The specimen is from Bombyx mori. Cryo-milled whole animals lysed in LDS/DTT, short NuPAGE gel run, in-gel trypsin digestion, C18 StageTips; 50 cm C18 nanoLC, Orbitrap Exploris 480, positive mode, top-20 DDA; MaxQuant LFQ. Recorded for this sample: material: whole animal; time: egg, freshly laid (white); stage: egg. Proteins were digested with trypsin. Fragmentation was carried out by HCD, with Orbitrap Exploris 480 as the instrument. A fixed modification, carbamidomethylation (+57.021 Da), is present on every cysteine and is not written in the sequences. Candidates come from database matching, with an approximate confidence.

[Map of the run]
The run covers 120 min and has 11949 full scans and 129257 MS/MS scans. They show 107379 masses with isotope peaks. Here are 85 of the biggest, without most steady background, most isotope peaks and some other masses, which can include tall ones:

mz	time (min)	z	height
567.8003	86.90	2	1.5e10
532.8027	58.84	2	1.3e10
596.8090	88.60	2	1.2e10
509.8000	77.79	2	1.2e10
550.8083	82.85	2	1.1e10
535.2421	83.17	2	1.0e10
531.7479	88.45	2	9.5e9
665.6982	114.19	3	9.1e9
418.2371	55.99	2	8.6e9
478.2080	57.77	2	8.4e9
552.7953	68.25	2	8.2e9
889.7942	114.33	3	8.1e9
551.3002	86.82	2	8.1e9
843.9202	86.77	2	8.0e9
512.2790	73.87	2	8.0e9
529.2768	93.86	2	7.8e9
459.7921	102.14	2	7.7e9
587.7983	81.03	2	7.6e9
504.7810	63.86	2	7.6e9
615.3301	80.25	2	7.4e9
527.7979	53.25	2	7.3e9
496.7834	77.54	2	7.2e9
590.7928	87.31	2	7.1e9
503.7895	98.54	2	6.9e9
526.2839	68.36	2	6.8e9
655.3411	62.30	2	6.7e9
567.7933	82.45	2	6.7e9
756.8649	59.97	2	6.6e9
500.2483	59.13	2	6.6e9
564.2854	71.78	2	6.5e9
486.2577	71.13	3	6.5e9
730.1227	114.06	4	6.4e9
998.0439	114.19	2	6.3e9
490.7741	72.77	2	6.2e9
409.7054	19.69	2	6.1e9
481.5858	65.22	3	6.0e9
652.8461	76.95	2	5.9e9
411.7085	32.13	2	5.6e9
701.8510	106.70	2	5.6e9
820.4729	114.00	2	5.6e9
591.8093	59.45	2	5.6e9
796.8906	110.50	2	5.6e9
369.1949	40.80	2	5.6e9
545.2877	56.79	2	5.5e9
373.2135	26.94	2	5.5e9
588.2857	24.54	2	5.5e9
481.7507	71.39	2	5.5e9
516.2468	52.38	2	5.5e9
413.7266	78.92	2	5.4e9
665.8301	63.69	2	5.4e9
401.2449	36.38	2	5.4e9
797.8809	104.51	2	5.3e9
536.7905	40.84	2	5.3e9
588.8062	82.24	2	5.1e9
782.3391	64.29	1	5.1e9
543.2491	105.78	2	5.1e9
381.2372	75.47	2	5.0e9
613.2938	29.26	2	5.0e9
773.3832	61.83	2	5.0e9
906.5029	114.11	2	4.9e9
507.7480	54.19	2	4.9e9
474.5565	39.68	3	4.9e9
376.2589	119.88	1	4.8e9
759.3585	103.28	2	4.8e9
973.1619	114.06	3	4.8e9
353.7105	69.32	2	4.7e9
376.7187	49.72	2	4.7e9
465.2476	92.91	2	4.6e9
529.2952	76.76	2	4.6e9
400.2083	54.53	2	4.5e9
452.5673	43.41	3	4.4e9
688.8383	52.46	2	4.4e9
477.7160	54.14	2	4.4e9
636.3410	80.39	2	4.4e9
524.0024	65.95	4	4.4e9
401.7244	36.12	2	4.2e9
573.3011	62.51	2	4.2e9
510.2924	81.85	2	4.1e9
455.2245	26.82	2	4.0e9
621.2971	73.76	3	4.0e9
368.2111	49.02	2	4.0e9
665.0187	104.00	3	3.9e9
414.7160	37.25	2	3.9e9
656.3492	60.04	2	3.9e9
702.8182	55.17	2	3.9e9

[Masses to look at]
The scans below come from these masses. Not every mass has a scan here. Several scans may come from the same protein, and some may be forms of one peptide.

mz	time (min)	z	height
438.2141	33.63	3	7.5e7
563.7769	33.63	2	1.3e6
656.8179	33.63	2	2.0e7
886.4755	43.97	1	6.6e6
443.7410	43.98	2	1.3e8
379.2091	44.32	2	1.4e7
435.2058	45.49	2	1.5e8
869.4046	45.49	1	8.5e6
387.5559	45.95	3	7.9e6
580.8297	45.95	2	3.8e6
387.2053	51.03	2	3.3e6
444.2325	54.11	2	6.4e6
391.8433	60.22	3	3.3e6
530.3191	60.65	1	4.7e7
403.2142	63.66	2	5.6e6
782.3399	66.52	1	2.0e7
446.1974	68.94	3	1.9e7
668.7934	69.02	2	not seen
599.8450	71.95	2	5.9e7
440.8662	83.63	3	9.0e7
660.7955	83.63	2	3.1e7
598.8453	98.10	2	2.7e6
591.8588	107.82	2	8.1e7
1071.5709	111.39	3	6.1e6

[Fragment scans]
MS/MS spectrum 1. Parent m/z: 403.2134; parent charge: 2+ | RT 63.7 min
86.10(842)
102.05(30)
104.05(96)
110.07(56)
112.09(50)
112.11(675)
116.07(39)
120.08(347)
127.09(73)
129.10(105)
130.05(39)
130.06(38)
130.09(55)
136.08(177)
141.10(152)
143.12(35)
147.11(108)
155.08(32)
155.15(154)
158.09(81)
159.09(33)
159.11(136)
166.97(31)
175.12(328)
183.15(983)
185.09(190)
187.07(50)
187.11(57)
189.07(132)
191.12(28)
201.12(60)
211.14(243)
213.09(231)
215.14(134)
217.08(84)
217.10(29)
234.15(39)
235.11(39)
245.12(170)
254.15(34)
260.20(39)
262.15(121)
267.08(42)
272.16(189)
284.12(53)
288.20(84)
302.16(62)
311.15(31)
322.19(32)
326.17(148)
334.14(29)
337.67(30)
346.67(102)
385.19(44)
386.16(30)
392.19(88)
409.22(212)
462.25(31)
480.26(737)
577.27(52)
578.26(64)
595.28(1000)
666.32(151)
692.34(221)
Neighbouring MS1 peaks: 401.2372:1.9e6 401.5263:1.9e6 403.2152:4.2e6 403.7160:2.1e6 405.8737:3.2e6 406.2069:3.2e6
Best candidate: [Delta:H(2)C(2)]-LADAFSR
Posterior probability: 0.85
From: Antichymotrypsin-1 (Q03383)
Labelled peaks: {"175.12": "y1", "262.15": "y2", "409.22": "y3", "480.26": "y4", "595.28": "y5", "666.32": "y6", "211.14": "b2", "326.17": "b3", "158.09": "y1-17", "245.12": "y2-17", "392.19": "y3-17", "462.25": "y4-18", "577.27": "y5-18", "578.26": "y5-17", "112.11": "a1", "183.15": "a2", "187.07": "int(AD)", "235.11": "int(FS)", "334.14": "int(DAF)", "86.10": "imm(L/I)", "112.09": "imm(R-17)", "120.08": "imm(F)"}

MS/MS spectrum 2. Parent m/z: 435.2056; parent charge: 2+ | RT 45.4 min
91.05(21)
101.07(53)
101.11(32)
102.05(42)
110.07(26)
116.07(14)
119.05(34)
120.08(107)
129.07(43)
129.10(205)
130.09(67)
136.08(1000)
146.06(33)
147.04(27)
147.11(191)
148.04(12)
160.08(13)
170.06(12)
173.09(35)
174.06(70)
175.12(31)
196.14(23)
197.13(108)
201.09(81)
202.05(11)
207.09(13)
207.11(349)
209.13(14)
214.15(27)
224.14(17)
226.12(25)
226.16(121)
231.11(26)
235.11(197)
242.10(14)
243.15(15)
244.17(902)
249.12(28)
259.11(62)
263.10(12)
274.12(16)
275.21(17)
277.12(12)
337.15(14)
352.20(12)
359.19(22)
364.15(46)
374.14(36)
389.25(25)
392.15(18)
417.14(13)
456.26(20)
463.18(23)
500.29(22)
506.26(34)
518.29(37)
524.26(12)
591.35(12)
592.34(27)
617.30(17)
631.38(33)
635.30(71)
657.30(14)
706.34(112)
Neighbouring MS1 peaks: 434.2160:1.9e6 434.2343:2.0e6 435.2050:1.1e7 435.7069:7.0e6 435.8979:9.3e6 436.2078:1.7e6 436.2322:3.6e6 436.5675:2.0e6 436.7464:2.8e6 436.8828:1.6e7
Best candidate: YAEFDPK
Posterior probability: 0.99
From: Antichymotrypsin-1 (Q03383)
Labelled peaks: {"147.11": "y1", "244.17": "y2", "359.19": "y3", "506.26": "y4", "635.30": "y5", "706.34": "y6", "235.11": "b2", "364.15": "b3", "129.10": "y1-18", "130.09": "y1-17", "226.16": "y2-18", "617.30": "y5-18", "207.11": "a2", "173.09": "int(AE-28)", "201.09": "int(AE)", "249.12": "int(EF-28)", "259.11": "int(EF-18)", "263.10": "int(FD)", "277.12": "int(EF)", "374.14": "int(EFD-18)", "392.15": "int(EFD)", "463.18": "int(AEFD)", "101.11": "imm(K)", "102.05": "imm(E)", "120.08": "imm(F)", "136.08": "imm(Y)"}

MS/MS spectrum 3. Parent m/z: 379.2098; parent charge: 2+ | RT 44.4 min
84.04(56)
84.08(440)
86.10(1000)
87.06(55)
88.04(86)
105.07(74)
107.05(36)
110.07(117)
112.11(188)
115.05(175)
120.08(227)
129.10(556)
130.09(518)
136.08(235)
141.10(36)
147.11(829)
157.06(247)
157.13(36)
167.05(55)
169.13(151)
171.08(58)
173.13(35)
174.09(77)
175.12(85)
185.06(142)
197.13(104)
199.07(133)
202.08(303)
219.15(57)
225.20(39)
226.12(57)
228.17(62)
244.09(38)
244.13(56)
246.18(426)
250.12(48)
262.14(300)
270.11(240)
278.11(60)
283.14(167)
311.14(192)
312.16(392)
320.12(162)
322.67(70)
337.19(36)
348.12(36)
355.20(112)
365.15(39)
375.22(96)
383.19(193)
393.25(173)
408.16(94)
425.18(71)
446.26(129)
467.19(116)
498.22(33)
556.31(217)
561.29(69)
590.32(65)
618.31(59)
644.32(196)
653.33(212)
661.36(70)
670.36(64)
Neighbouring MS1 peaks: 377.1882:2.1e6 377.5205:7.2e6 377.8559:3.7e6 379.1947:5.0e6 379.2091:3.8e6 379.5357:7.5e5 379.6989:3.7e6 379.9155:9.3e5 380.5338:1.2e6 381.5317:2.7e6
Best candidate: [Delta:H(2)C(2)]-LGDAIDK
Posterior probability: 0.90
From: a variant or close relative of Antichymotrypsin-1 (Q03383)
Labelled peaks: {"147.11": "y1", "262.14": "y2", "375.22": "y3", "446.26": "y4", "561.29": "y5", "618.31": "y6", "197.13": "b2", "312.16": "b3", "383.19": "b4", "129.10": "y1-18", "130.09": "y1-17", "244.13": "y2-18", "112.11": "a1", "169.13": "a2", "355.20": "a4", "244.09": "int(GDA)", "84.08": "imm(K-17)", "86.10": "imm(L/I)", "88.04": "imm(D)"}

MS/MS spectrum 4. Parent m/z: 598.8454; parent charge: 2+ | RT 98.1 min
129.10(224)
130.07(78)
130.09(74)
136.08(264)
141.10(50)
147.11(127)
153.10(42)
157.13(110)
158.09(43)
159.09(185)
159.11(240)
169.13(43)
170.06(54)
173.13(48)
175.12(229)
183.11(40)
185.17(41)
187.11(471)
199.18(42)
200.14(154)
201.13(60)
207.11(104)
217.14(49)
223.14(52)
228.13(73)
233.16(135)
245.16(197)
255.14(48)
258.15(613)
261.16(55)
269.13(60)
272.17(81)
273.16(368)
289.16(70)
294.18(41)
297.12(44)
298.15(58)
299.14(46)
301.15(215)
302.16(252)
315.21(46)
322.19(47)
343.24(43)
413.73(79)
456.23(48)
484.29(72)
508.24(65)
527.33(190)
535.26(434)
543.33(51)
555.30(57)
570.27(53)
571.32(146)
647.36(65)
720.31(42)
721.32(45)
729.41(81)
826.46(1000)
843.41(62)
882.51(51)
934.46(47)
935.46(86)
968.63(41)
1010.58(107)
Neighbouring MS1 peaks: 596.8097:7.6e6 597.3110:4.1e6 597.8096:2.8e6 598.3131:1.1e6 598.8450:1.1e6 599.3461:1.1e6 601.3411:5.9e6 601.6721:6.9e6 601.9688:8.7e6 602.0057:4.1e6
Best candidate: SVAIPMLNVPR
Posterior probability: 0.99
From: Uncharacterized protein (A0A8R2AJT1)
Labelled peaks: {"175.12": "y1", "272.17": "y2", "729.41": "y6", "413.73": "y7(2+)", "1010.58": "y9", "187.11": "b2", "258.15": "b3", "158.09": "y1-17", "255.14": "y2-17", "159.11": "a2", "456.23": "int(PMLN)", "555.30": "int(PMLNV)"}

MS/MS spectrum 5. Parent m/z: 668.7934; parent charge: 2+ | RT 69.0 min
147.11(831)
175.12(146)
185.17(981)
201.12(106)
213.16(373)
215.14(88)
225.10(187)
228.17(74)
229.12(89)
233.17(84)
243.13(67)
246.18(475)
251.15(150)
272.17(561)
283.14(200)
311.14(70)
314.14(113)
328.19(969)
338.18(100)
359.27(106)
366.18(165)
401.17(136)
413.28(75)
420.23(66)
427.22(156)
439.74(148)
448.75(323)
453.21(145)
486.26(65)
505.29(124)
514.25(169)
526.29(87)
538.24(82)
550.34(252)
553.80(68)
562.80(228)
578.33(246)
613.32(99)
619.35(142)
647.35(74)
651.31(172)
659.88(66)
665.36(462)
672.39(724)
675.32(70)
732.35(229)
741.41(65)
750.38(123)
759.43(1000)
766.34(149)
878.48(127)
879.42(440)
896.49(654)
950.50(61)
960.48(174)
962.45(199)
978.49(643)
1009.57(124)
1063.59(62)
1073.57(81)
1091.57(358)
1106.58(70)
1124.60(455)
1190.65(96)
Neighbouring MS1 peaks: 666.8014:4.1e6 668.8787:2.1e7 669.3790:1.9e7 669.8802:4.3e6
Best candidate: FYM[Oxidation]FGHEFSR
Posterior probability: 0.80
From: Antichymotrypsin-1 (Q03383), if the peptide is right
Labelled peaks: {"175.12": "y1", "675.32": "y5", "732.35": "y6", "879.42": "y7", "311.14": "b2", "962.45": "y8-64", "283.14": "a2"}

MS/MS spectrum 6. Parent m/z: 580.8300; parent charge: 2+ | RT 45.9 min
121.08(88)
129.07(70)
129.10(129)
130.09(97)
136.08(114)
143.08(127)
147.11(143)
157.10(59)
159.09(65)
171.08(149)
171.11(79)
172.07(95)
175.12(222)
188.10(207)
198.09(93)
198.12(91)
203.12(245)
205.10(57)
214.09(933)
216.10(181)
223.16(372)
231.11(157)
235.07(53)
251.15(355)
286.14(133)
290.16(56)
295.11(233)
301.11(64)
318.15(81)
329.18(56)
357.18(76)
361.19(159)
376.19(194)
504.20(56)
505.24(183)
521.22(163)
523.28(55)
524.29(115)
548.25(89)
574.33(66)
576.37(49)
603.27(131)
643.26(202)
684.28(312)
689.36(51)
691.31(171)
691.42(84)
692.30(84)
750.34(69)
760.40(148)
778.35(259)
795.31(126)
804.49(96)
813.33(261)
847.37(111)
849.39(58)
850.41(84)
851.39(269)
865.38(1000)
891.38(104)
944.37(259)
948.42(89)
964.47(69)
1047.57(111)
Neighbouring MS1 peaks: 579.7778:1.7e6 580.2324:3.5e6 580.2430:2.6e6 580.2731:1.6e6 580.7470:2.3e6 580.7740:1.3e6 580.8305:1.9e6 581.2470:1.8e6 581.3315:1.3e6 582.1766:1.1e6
Best candidate: LGDAIDKTSLK
Posterior probability: 0.90
From: a variant or close relative of Antichymotrypsin-1 (Q03383)
Labelled peaks: {"147.11": "y1", "576.37": "y5", "804.49": "y7", "1047.57": "y10", "524.29": "y10(2+)", "171.11": "b2", "286.14": "b3", "357.18": "b4", "129.10": "y1-18", "130.09": "y1-17", "329.18": "a4"}
Likely co-fragmented peptide: FM[Oxidation]SSWESNR, 2+, precursor 580.24. Ions: y1 175.12, b2 295.11, y3 376.19, y4 505.24, y5 691.31, y6 778.35, y7 865.38

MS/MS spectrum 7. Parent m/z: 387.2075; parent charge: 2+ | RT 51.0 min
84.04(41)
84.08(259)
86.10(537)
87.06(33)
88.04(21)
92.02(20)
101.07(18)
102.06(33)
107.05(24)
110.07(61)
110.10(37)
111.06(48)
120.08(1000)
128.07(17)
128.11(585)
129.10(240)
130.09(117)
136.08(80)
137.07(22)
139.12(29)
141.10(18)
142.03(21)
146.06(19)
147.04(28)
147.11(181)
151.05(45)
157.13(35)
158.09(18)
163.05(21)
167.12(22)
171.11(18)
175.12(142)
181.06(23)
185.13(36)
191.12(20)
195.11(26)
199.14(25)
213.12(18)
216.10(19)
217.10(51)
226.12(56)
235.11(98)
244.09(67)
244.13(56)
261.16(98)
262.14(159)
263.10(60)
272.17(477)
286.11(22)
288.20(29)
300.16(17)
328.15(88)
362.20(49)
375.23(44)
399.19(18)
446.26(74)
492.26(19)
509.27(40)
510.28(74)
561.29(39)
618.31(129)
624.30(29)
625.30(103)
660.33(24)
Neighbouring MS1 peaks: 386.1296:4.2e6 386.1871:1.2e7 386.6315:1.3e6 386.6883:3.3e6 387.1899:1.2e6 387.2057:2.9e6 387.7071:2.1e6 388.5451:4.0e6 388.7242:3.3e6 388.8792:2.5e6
Relative to scan 3, this peptide measures about 16.00 Da heavier. The peaks in common include that scan's y1, y2, y3, y4, y5 and y6. Moved by the same mass: that scan's b2 to 213.12, b3 to 328.15, b4 to 399.19.
Best candidate: [Acetyl]-LGDAIDK
Posterior probability: 0.90
From: a variant or close relative of Antichymotrypsin-1 (Q03383)
Labelled peaks: {"147.11": "y1", "262.14": "y2", "375.23": "y3", "446.26": "y4", "561.29": "y5", "618.31": "y6", "213.12": "b2", "328.15": "b3", "399.19": "b4", "129.10": "y1-18", "130.09": "y1-17", "244.13": "y2-18", "195.11": "b2-18", "128.11": "a1", "185.13": "a2", "300.16": "a3", "244.09": "int(GDA)", "84.08": "imm(K-17)", "86.10": "imm(L/I)", "88.04": "imm(D)"}

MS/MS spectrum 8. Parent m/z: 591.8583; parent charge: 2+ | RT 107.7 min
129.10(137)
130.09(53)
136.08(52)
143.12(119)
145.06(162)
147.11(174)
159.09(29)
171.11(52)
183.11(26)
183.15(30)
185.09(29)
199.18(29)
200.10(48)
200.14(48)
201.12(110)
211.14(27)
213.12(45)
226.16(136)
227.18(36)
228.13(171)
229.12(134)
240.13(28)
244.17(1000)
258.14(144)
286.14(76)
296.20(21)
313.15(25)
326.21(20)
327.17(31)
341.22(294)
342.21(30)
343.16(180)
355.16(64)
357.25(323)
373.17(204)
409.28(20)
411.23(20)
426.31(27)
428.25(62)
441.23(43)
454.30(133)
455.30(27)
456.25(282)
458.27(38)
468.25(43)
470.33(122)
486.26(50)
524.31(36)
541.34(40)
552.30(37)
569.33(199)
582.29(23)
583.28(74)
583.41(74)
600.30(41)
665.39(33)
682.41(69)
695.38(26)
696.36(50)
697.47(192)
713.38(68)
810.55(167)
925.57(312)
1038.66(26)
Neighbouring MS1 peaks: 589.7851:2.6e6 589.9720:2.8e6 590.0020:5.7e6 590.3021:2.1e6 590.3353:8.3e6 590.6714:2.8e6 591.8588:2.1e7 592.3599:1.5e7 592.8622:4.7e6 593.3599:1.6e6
Best candidate: SGLDLNIILPK
Posterior probability: 0.99
From: a variant or close relative of Antichymotrypsin-1 (Q03383)
Labelled peaks: {"147.11": "y1", "244.17": "y2", "357.25": "y3", "470.33": "y4", "583.41": "y5", "697.47": "y6", "810.55": "y7", "925.57": "y8", "1038.66": "y9", "145.06": "b2", "258.14": "b3", "373.17": "b4", "486.26": "b5", "600.30": "b6", "713.38": "b7", "129.10": "y1-18", "130.09": "y1-17", "226.16": "y2-18", "240.13": "b3-18", "355.16": "b4-18", "468.25": "b5-18", "582.29": "b6-18", "583.28": "b6-17", "695.38": "b7-18", "696.36": "b7-17", "143.12": "int(GL-28)", "171.11": "int(GL)", "183.15": "int(LP-28)", "199.18": "int(II-28)", "200.14": "int(LN-28)", "201.12": "int(LD-28)", "211.14": "int(LP)", "227.18": "int(II)", "228.13": "int(LN)", "229.12": "int(LD)", "286.14": "int(GLD)", "341.22": "int(LNI)", "343.16": "int(DLN)", "454.30": "int(LNII)", "456.25": "int(LDLN)"}

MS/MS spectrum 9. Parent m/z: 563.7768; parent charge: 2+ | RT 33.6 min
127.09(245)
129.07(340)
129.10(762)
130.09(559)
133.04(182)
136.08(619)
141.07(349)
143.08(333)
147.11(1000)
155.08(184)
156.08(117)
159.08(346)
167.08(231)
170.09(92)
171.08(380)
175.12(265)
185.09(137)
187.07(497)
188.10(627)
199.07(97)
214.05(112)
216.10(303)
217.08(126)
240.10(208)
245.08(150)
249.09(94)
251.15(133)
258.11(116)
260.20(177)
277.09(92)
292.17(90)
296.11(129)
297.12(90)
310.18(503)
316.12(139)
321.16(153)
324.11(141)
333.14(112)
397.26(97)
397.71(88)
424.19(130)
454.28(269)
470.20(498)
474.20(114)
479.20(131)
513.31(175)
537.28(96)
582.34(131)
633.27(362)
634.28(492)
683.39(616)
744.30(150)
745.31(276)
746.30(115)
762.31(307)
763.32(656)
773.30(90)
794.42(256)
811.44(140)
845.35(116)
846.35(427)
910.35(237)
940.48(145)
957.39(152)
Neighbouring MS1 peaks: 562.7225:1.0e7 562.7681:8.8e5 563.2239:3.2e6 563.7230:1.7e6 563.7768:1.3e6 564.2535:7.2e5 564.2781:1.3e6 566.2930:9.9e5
Best candidate: ADEQTQGHIK
Posterior probability: 0.99
From: Antichymotrypsin-1 (Q03383)
Labelled peaks: {"147.11": "y1", "260.20": "y2", "397.26": "y3", "454.28": "y4", "582.34": "y5", "683.39": "y6", "811.44": "y7", "940.48": "y8", "187.07": "b2", "316.12": "b3", "129.10": "y1-18", "130.09": "y1-17", "794.42": "y7-17", "397.71": "y7-17(2+)", "159.08": "a2"}

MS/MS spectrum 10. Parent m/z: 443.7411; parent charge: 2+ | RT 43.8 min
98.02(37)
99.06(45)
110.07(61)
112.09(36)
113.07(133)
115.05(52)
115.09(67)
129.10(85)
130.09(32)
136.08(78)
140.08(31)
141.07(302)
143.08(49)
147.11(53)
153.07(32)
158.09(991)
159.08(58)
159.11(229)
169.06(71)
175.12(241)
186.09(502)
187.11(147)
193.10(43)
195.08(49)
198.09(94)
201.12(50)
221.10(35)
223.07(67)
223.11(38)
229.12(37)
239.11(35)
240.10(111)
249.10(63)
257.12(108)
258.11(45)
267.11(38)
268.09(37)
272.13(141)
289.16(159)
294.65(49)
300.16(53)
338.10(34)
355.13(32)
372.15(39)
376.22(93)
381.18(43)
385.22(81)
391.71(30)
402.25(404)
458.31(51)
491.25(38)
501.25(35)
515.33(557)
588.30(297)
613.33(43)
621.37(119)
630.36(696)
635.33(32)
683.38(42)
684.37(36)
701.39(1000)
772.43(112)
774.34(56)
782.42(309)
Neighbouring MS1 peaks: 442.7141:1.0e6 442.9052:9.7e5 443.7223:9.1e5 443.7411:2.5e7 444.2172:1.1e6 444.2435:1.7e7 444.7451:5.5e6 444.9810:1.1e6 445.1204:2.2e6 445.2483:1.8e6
Best candidate: NAADIINR
Posterior probability: 0.99
From: Antichymotrypsin-1 (Q03383)
Labelled peaks: {"175.12": "y1", "289.16": "y2", "402.25": "y3", "515.33": "y4", "630.36": "y5", "701.39": "y6", "772.43": "y7", "186.09": "b2", "257.12": "b3", "372.15": "b4", "272.13": "y2-17", "385.22": "y3-17", "613.33": "y5-17", "683.38": "y6-18", "684.37": "y6-17", "169.06": "b2-17", "239.11": "b3-18", "240.10": "b3-17", "355.13": "b4-17", "158.09": "a2", "115.09": "int(AA-28)", "143.08": "int(AA)", "201.12": "int(DI-28)", "229.12": "int(DI)", "300.16": "int(ADI)", "112.09": "imm(R-17)"}

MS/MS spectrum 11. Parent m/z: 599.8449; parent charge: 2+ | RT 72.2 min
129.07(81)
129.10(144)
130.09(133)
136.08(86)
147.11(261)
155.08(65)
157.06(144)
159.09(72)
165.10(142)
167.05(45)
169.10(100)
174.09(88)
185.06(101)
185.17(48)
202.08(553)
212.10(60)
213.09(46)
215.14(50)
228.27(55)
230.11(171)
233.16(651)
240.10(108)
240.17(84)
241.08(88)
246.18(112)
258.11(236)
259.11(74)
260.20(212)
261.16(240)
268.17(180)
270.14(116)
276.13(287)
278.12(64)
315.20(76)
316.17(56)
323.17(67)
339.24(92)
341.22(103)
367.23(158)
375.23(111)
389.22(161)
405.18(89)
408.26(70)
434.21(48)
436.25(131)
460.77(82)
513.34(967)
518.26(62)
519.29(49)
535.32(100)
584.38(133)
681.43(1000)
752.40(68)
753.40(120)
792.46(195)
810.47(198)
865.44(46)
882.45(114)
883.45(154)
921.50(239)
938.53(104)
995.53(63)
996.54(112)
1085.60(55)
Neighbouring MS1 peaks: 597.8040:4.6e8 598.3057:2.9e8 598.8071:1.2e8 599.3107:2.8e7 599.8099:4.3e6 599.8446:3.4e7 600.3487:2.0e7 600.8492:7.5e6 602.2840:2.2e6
Best candidate: IFQEPAPGIVK
Posterior probability: 0.99
From: a variant or close relative of Antichymotrypsin-1 (Q03383)
Labelled peaks: {"147.11": "y1", "246.18": "y2", "513.34": "y5", "584.38": "y6", "681.43": "y7", "341.22": "y7(2+)", "810.47": "y8", "938.53": "y9", "1085.60": "y10", "261.16": "b2", "389.22": "b3", "518.26": "b4", "129.10": "y1-18", "130.09": "y1-17", "792.46": "y8-18", "921.50": "y9-17", "460.77": "y9-18(2+)", "233.16": "a2", "155.08": "int(PG)", "169.10": "int(PA)", "230.11": "int(QE-28)", "240.10": "int(QE-18)", "258.11": "int(QE)", "268.17": "int(PGI)", "276.13": "int(FQ)", "323.17": "int(PAPG)", "367.23": "int(PGIV)", "405.18": "int(FQE)", "436.25": "int(PAPGI)", "535.32": "int(PAPGIV)"}

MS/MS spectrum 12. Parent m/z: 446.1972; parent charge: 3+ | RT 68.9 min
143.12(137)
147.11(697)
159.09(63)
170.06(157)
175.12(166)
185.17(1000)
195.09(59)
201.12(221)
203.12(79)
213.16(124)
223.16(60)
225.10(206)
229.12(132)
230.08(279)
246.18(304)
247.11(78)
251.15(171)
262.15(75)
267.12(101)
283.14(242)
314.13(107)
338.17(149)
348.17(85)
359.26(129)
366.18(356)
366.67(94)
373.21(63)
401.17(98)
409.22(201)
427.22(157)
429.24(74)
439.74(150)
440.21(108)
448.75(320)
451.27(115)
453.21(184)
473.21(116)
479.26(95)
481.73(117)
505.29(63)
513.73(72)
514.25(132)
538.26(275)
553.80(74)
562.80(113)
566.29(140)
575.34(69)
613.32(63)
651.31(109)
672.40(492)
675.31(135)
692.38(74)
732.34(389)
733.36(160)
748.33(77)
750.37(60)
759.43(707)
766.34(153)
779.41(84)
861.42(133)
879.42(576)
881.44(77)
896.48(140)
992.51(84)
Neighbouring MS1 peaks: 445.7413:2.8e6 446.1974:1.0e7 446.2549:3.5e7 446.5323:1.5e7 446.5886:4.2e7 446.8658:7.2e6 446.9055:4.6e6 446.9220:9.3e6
Best candidate: FYM[Oxidation]FGHEFSR
Posterior probability: 0.99
From: Antichymotrypsin-1 (Q03383)
Labelled peaks: {"175.12": "y1", "262.15": "y2", "409.22": "y3", "538.26": "y4", "732.34": "y6", "366.67": "y6(2+)", "879.42": "y7", "440.21": "y7(2+)", "513.73": "y8(2+)", "481.73": "y8-64(2+)", "283.14": "a2"}

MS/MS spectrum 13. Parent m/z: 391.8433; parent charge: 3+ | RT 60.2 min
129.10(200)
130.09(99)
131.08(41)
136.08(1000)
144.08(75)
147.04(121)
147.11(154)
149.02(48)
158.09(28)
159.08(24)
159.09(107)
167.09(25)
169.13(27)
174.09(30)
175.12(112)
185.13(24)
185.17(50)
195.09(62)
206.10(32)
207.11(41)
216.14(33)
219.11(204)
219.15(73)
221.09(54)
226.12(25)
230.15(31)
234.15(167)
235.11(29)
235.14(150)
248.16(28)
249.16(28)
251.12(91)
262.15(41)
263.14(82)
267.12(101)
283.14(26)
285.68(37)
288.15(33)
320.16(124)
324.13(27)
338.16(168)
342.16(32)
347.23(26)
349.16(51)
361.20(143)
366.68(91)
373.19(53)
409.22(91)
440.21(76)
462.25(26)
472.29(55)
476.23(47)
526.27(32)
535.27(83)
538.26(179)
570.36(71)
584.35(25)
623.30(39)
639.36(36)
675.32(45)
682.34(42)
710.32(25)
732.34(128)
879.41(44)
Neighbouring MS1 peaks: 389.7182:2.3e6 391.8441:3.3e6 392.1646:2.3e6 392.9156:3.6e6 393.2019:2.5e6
Compared with scan 12, this peptide measures about 163.06 Da lighter. The peaks in common include that scan's y1, y2, y3, y4, y6, y6(2+), y7 and y7(2+).
Best candidate: YMFGHEFSR
Posterior probability: 0.99
From: Antichymotrypsin-1 (Q03383)
Labelled peaks: {"175.12": "y1", "262.15": "y2", "409.22": "y3", "538.26": "y4", "675.32": "y5", "338.16": "y5(2+)", "732.34": "y6", "366.68": "y6(2+)", "879.41": "y7", "440.21": "y7(2+)", "158.09": "y1-17", "267.12": "a2", "324.13": "int(GHE)", "342.16": "int(FGH)", "136.08": "imm(Y)"}

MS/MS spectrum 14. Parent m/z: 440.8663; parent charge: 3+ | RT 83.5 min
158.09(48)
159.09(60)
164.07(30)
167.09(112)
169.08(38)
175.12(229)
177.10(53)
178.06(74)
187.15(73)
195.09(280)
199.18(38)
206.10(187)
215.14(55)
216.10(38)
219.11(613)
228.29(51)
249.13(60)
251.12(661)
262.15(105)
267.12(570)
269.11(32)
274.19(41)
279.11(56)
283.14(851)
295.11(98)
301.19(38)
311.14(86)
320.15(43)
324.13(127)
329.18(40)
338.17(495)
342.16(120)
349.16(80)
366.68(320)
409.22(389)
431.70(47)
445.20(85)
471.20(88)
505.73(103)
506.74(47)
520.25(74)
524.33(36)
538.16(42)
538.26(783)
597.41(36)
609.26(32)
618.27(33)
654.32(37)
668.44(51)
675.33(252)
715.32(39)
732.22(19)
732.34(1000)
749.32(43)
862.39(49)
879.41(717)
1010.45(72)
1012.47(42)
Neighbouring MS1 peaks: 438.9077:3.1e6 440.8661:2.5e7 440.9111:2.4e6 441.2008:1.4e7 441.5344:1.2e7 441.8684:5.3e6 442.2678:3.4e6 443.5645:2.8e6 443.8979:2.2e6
Against scan 12, this peptide measures about 15.99 Da lighter. Recurring here: that scan's y1, y2, y3, y4, y6, y6(2+) and y7. Shifted by that mass, divided by the ion's charge: scan 12's y8(2+) to 505.73.
Best candidate: FYMFGHEFSR
Posterior probability: 0.99
From: Antichymotrypsin-1 (Q03383)
Labelled peaks: {"175.12": "y1", "262.15": "y2", "409.22": "y3", "538.26": "y4", "675.33": "y5", "338.17": "y5(2+)", "732.34": "y6", "366.68": "y6(2+)", "879.41": "y7", "1010.45": "y8", "505.73": "y8(2+)", "311.14": "b2", "158.09": "y1-17", "520.25": "y4-18", "715.32": "y6-17", "862.39": "y7-17", "283.14": "a2", "167.09": "int(GH-28)", "195.09": "int(GH)", "251.12": "int(MF-28)", "267.12": "int(YM-28)", "279.11": "int(MF)", "295.11": "int(YM)", "324.13": "int(GHE)", "342.16": "int(FGH)", "471.20": "int(FGHE)"}

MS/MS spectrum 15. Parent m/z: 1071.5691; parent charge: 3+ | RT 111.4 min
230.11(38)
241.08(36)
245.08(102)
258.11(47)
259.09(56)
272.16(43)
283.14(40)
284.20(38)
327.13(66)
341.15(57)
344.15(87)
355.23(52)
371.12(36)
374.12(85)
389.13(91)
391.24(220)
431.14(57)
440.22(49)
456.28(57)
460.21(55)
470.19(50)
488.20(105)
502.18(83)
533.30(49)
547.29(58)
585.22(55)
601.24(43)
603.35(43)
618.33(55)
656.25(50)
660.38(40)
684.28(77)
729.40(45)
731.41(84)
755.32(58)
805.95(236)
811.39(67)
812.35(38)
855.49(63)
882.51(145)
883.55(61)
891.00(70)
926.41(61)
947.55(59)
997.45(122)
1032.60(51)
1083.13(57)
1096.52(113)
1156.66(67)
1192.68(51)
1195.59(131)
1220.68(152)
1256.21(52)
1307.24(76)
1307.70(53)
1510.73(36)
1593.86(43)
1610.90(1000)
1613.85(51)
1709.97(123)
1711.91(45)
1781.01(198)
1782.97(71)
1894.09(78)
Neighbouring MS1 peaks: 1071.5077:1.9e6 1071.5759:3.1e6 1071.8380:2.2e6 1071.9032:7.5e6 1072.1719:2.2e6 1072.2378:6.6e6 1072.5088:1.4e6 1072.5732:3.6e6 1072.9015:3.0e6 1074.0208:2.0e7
Best candidate: VDEEGATAGAFTGLIAVPTSSLSRPPPSLPFK
Posterior probability: 0.90
From: a variant or close relative of Antichymotrypsin-1 (Q03383)
Labelled peaks: {"391.24": "y3", "882.51": "y8", "1610.90": "y15", "805.95": "y15(2+)", "1709.97": "y16", "855.49": "y16(2+)", "1781.01": "y17", "891.00": "y17(2+)", "1894.09": "y18", "947.55": "y18(2+)", "1032.60": "y20(2+)", "1083.13": "y21(2+)", "1156.66": "y22(2+)", "1220.68": "y24(2+)", "1256.21": "y25(2+)", "344.15": "b3", "1593.86": "y15-17", "684.28": "b7-18", "755.32": "b8-18", "812.35": "b9-18", "230.11": "int(GAT)", "241.08": "int(EE-18)", "245.08": "int(DE)", "258.11": "int(EGA)", "259.09": "int(EE)", "272.16": "int(TGL)", "284.20": "int(GLI)", "355.23": "int(GLIA)", "374.12": "int(DEE)", "431.14": "int(DEEG)"}

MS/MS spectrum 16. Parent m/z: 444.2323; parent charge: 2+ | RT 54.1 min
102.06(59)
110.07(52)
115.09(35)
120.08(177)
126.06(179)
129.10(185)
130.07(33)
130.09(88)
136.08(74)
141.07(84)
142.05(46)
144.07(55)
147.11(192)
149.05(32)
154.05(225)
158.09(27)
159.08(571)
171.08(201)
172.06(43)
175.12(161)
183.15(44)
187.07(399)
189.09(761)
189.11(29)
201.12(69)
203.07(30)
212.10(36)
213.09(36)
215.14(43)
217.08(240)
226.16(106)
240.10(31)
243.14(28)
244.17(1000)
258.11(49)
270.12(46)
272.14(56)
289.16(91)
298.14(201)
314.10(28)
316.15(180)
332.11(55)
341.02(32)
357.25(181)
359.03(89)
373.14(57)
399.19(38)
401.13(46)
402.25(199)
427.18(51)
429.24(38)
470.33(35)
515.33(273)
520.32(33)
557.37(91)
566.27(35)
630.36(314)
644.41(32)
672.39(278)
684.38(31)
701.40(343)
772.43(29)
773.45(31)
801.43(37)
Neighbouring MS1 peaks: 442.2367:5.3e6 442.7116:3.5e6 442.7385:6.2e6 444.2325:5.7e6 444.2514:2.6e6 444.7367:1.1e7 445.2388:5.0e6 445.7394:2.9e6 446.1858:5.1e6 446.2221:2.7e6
Relative to scan 10, the neutral mass is about 0.98 Da heavier. Shared peaks include scan 10's y1, y2, y3, y4, y5, y6 and y7. Moved by the same mass: scan 10's b2 to 187.07, b3 to 258.11, b4 to 373.14.
Best candidate: N[Deamidated]AADIINR
Posterior probability: 0.99
From: Antichymotrypsin-1 (Q03383)
Labelled peaks: {"175.12": "y1", "289.16": "y2", "402.25": "y3", "515.33": "y4", "630.36": "y5", "701.40": "y6", "772.43": "y7", "187.07": "b2", "258.11": "b3", "373.14": "b4", "158.09": "y1-17", "272.14": "y2-17", "240.10": "b3-18", "159.08": "a2"}

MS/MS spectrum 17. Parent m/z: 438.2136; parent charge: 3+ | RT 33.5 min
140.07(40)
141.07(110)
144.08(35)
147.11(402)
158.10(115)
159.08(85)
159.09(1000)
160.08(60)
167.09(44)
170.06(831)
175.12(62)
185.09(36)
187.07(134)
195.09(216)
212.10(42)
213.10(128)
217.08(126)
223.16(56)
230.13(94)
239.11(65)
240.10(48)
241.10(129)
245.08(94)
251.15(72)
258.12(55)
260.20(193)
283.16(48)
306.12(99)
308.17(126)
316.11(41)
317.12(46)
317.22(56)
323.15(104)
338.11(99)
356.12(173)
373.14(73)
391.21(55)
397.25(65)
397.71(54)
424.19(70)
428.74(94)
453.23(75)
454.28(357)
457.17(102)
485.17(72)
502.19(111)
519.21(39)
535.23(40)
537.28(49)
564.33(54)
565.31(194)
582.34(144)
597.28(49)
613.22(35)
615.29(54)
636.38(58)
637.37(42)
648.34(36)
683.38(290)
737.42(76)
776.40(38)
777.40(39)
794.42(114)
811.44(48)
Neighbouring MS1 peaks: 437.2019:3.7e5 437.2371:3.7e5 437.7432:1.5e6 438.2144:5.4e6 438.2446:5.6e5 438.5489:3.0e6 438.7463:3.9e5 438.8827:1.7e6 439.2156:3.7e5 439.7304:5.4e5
Relative to scan 9, this peptide measures about 186.08 Da heavier. The two peak together, so the shorter may have broken off the longer in the ion source. Shared peaks include scan 9's y1, y2, y3, y4, y5, y6 and y7. Shifted by that mass: that scan's b3 to 502.19 (b4 here).
Best candidate: WADEQTQGHIK
Posterior probability: 0.99
From: Antichymotrypsin-1 (Q03383)
Labelled peaks: {"147.11": "y1", "260.20": "y2", "397.25": "y3", "454.28": "y4", "582.34": "y5", "683.38": "y6", "811.44": "y7", "258.12": "b2", "502.19": "b4", "565.31": "y5-17", "283.16": "y5-17(2+)", "794.42": "y7-17", "397.71": "y7-17(2+)", "613.22": "b5-17", "230.13": "a2", "159.08": "int(AD-28)", "167.09": "int(GH-28)", "187.07": "int(AD)", "195.09": "int(GH)", "217.08": "int(DE-28)", "223.16": "int(HI-28)", "245.08": "int(DE)", "251.15": "int(HI)", "308.17": "int(GHI)", "316.11": "int(ADE)", "323.15": "int(QGH)", "424.19": "int(TQGH)", "159.09": "imm(W)"}

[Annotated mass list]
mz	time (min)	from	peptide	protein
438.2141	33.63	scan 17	WADEQTQGHIK	Antichymotrypsin-1 (Q03383)
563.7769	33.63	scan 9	ADEQTQGHIK	Antichymotrypsin-1 (Q03383)
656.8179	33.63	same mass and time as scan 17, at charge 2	WADEQTQGHIK	Antichymotrypsin-1 (Q03383)
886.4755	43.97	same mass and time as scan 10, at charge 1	NAADIINR	Antichymotrypsin-1 (Q03383)
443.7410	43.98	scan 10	NAADIINR	Antichymotrypsin-1 (Q03383)
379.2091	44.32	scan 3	[Delta:H(2)C(2)]-LGDAIDK	a variant or close relative of Antichymotrypsin-1 (Q03383)
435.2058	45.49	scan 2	YAEFDPK	Antichymotrypsin-1 (Q03383)
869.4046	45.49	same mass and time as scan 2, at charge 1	YAEFDPK	Antichymotrypsin-1 (Q03383)
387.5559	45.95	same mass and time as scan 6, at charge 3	LGDAIDKTSLK	a variant or close relative of Antichymotrypsin-1 (Q03383)
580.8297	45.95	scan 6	LGDAIDKTSLK	a variant or close relative of Antichymotrypsin-1 (Q03383)
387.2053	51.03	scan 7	[Acetyl]-LGDAIDK	a variant or close relative of Antichymotrypsin-1 (Q03383)
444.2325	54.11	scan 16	N[Deamidated]AADIINR	Antichymotrypsin-1 (Q03383)
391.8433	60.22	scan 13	YMFGHEFSR	Antichymotrypsin-1 (Q03383)
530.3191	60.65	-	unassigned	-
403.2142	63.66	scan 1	[Delta:H(2)C(2)]-LADAFSR	Antichymotrypsin-1 (Q03383)
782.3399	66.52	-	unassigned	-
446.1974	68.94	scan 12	FYM[Oxidation]FGHEFSR	Antichymotrypsin-1 (Q03383)
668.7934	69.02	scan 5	FYM[Oxidation]FGHEFSR (uncertain)	Antichymotrypsin-1 (Q03383), if the peptide is right
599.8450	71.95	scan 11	IFQEPAPGIVK	a variant or close relative of Antichymotrypsin-1 (Q03383)
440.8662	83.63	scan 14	FYMFGHEFSR	Antichymotrypsin-1 (Q03383)
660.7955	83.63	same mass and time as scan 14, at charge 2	FYMFGHEFSR	Antichymotrypsin-1 (Q03383)
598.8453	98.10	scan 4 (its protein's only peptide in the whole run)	SVAIPMLNVPR	Uncharacterized protein (A0A8R2AJT1) (rests on one peptide)
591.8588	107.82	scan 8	SGLDLNIILPK	a variant or close relative of Antichymotrypsin-1 (Q03383)
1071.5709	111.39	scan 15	VDEEGATAGAFTGLIAVPTSSLSRPPPSLPFK	a variant or close relative of Antichymotrypsin-1 (Q03383)

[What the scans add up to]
- Scans 1, 2, 3, 6, 7, 8, 9, 10, 11, 12, 13, 14, 15, 16 and 17: 12 peptides of Antichymotrypsin-1 (Q03383) or of its close relatives. Scan 5 may belong here too.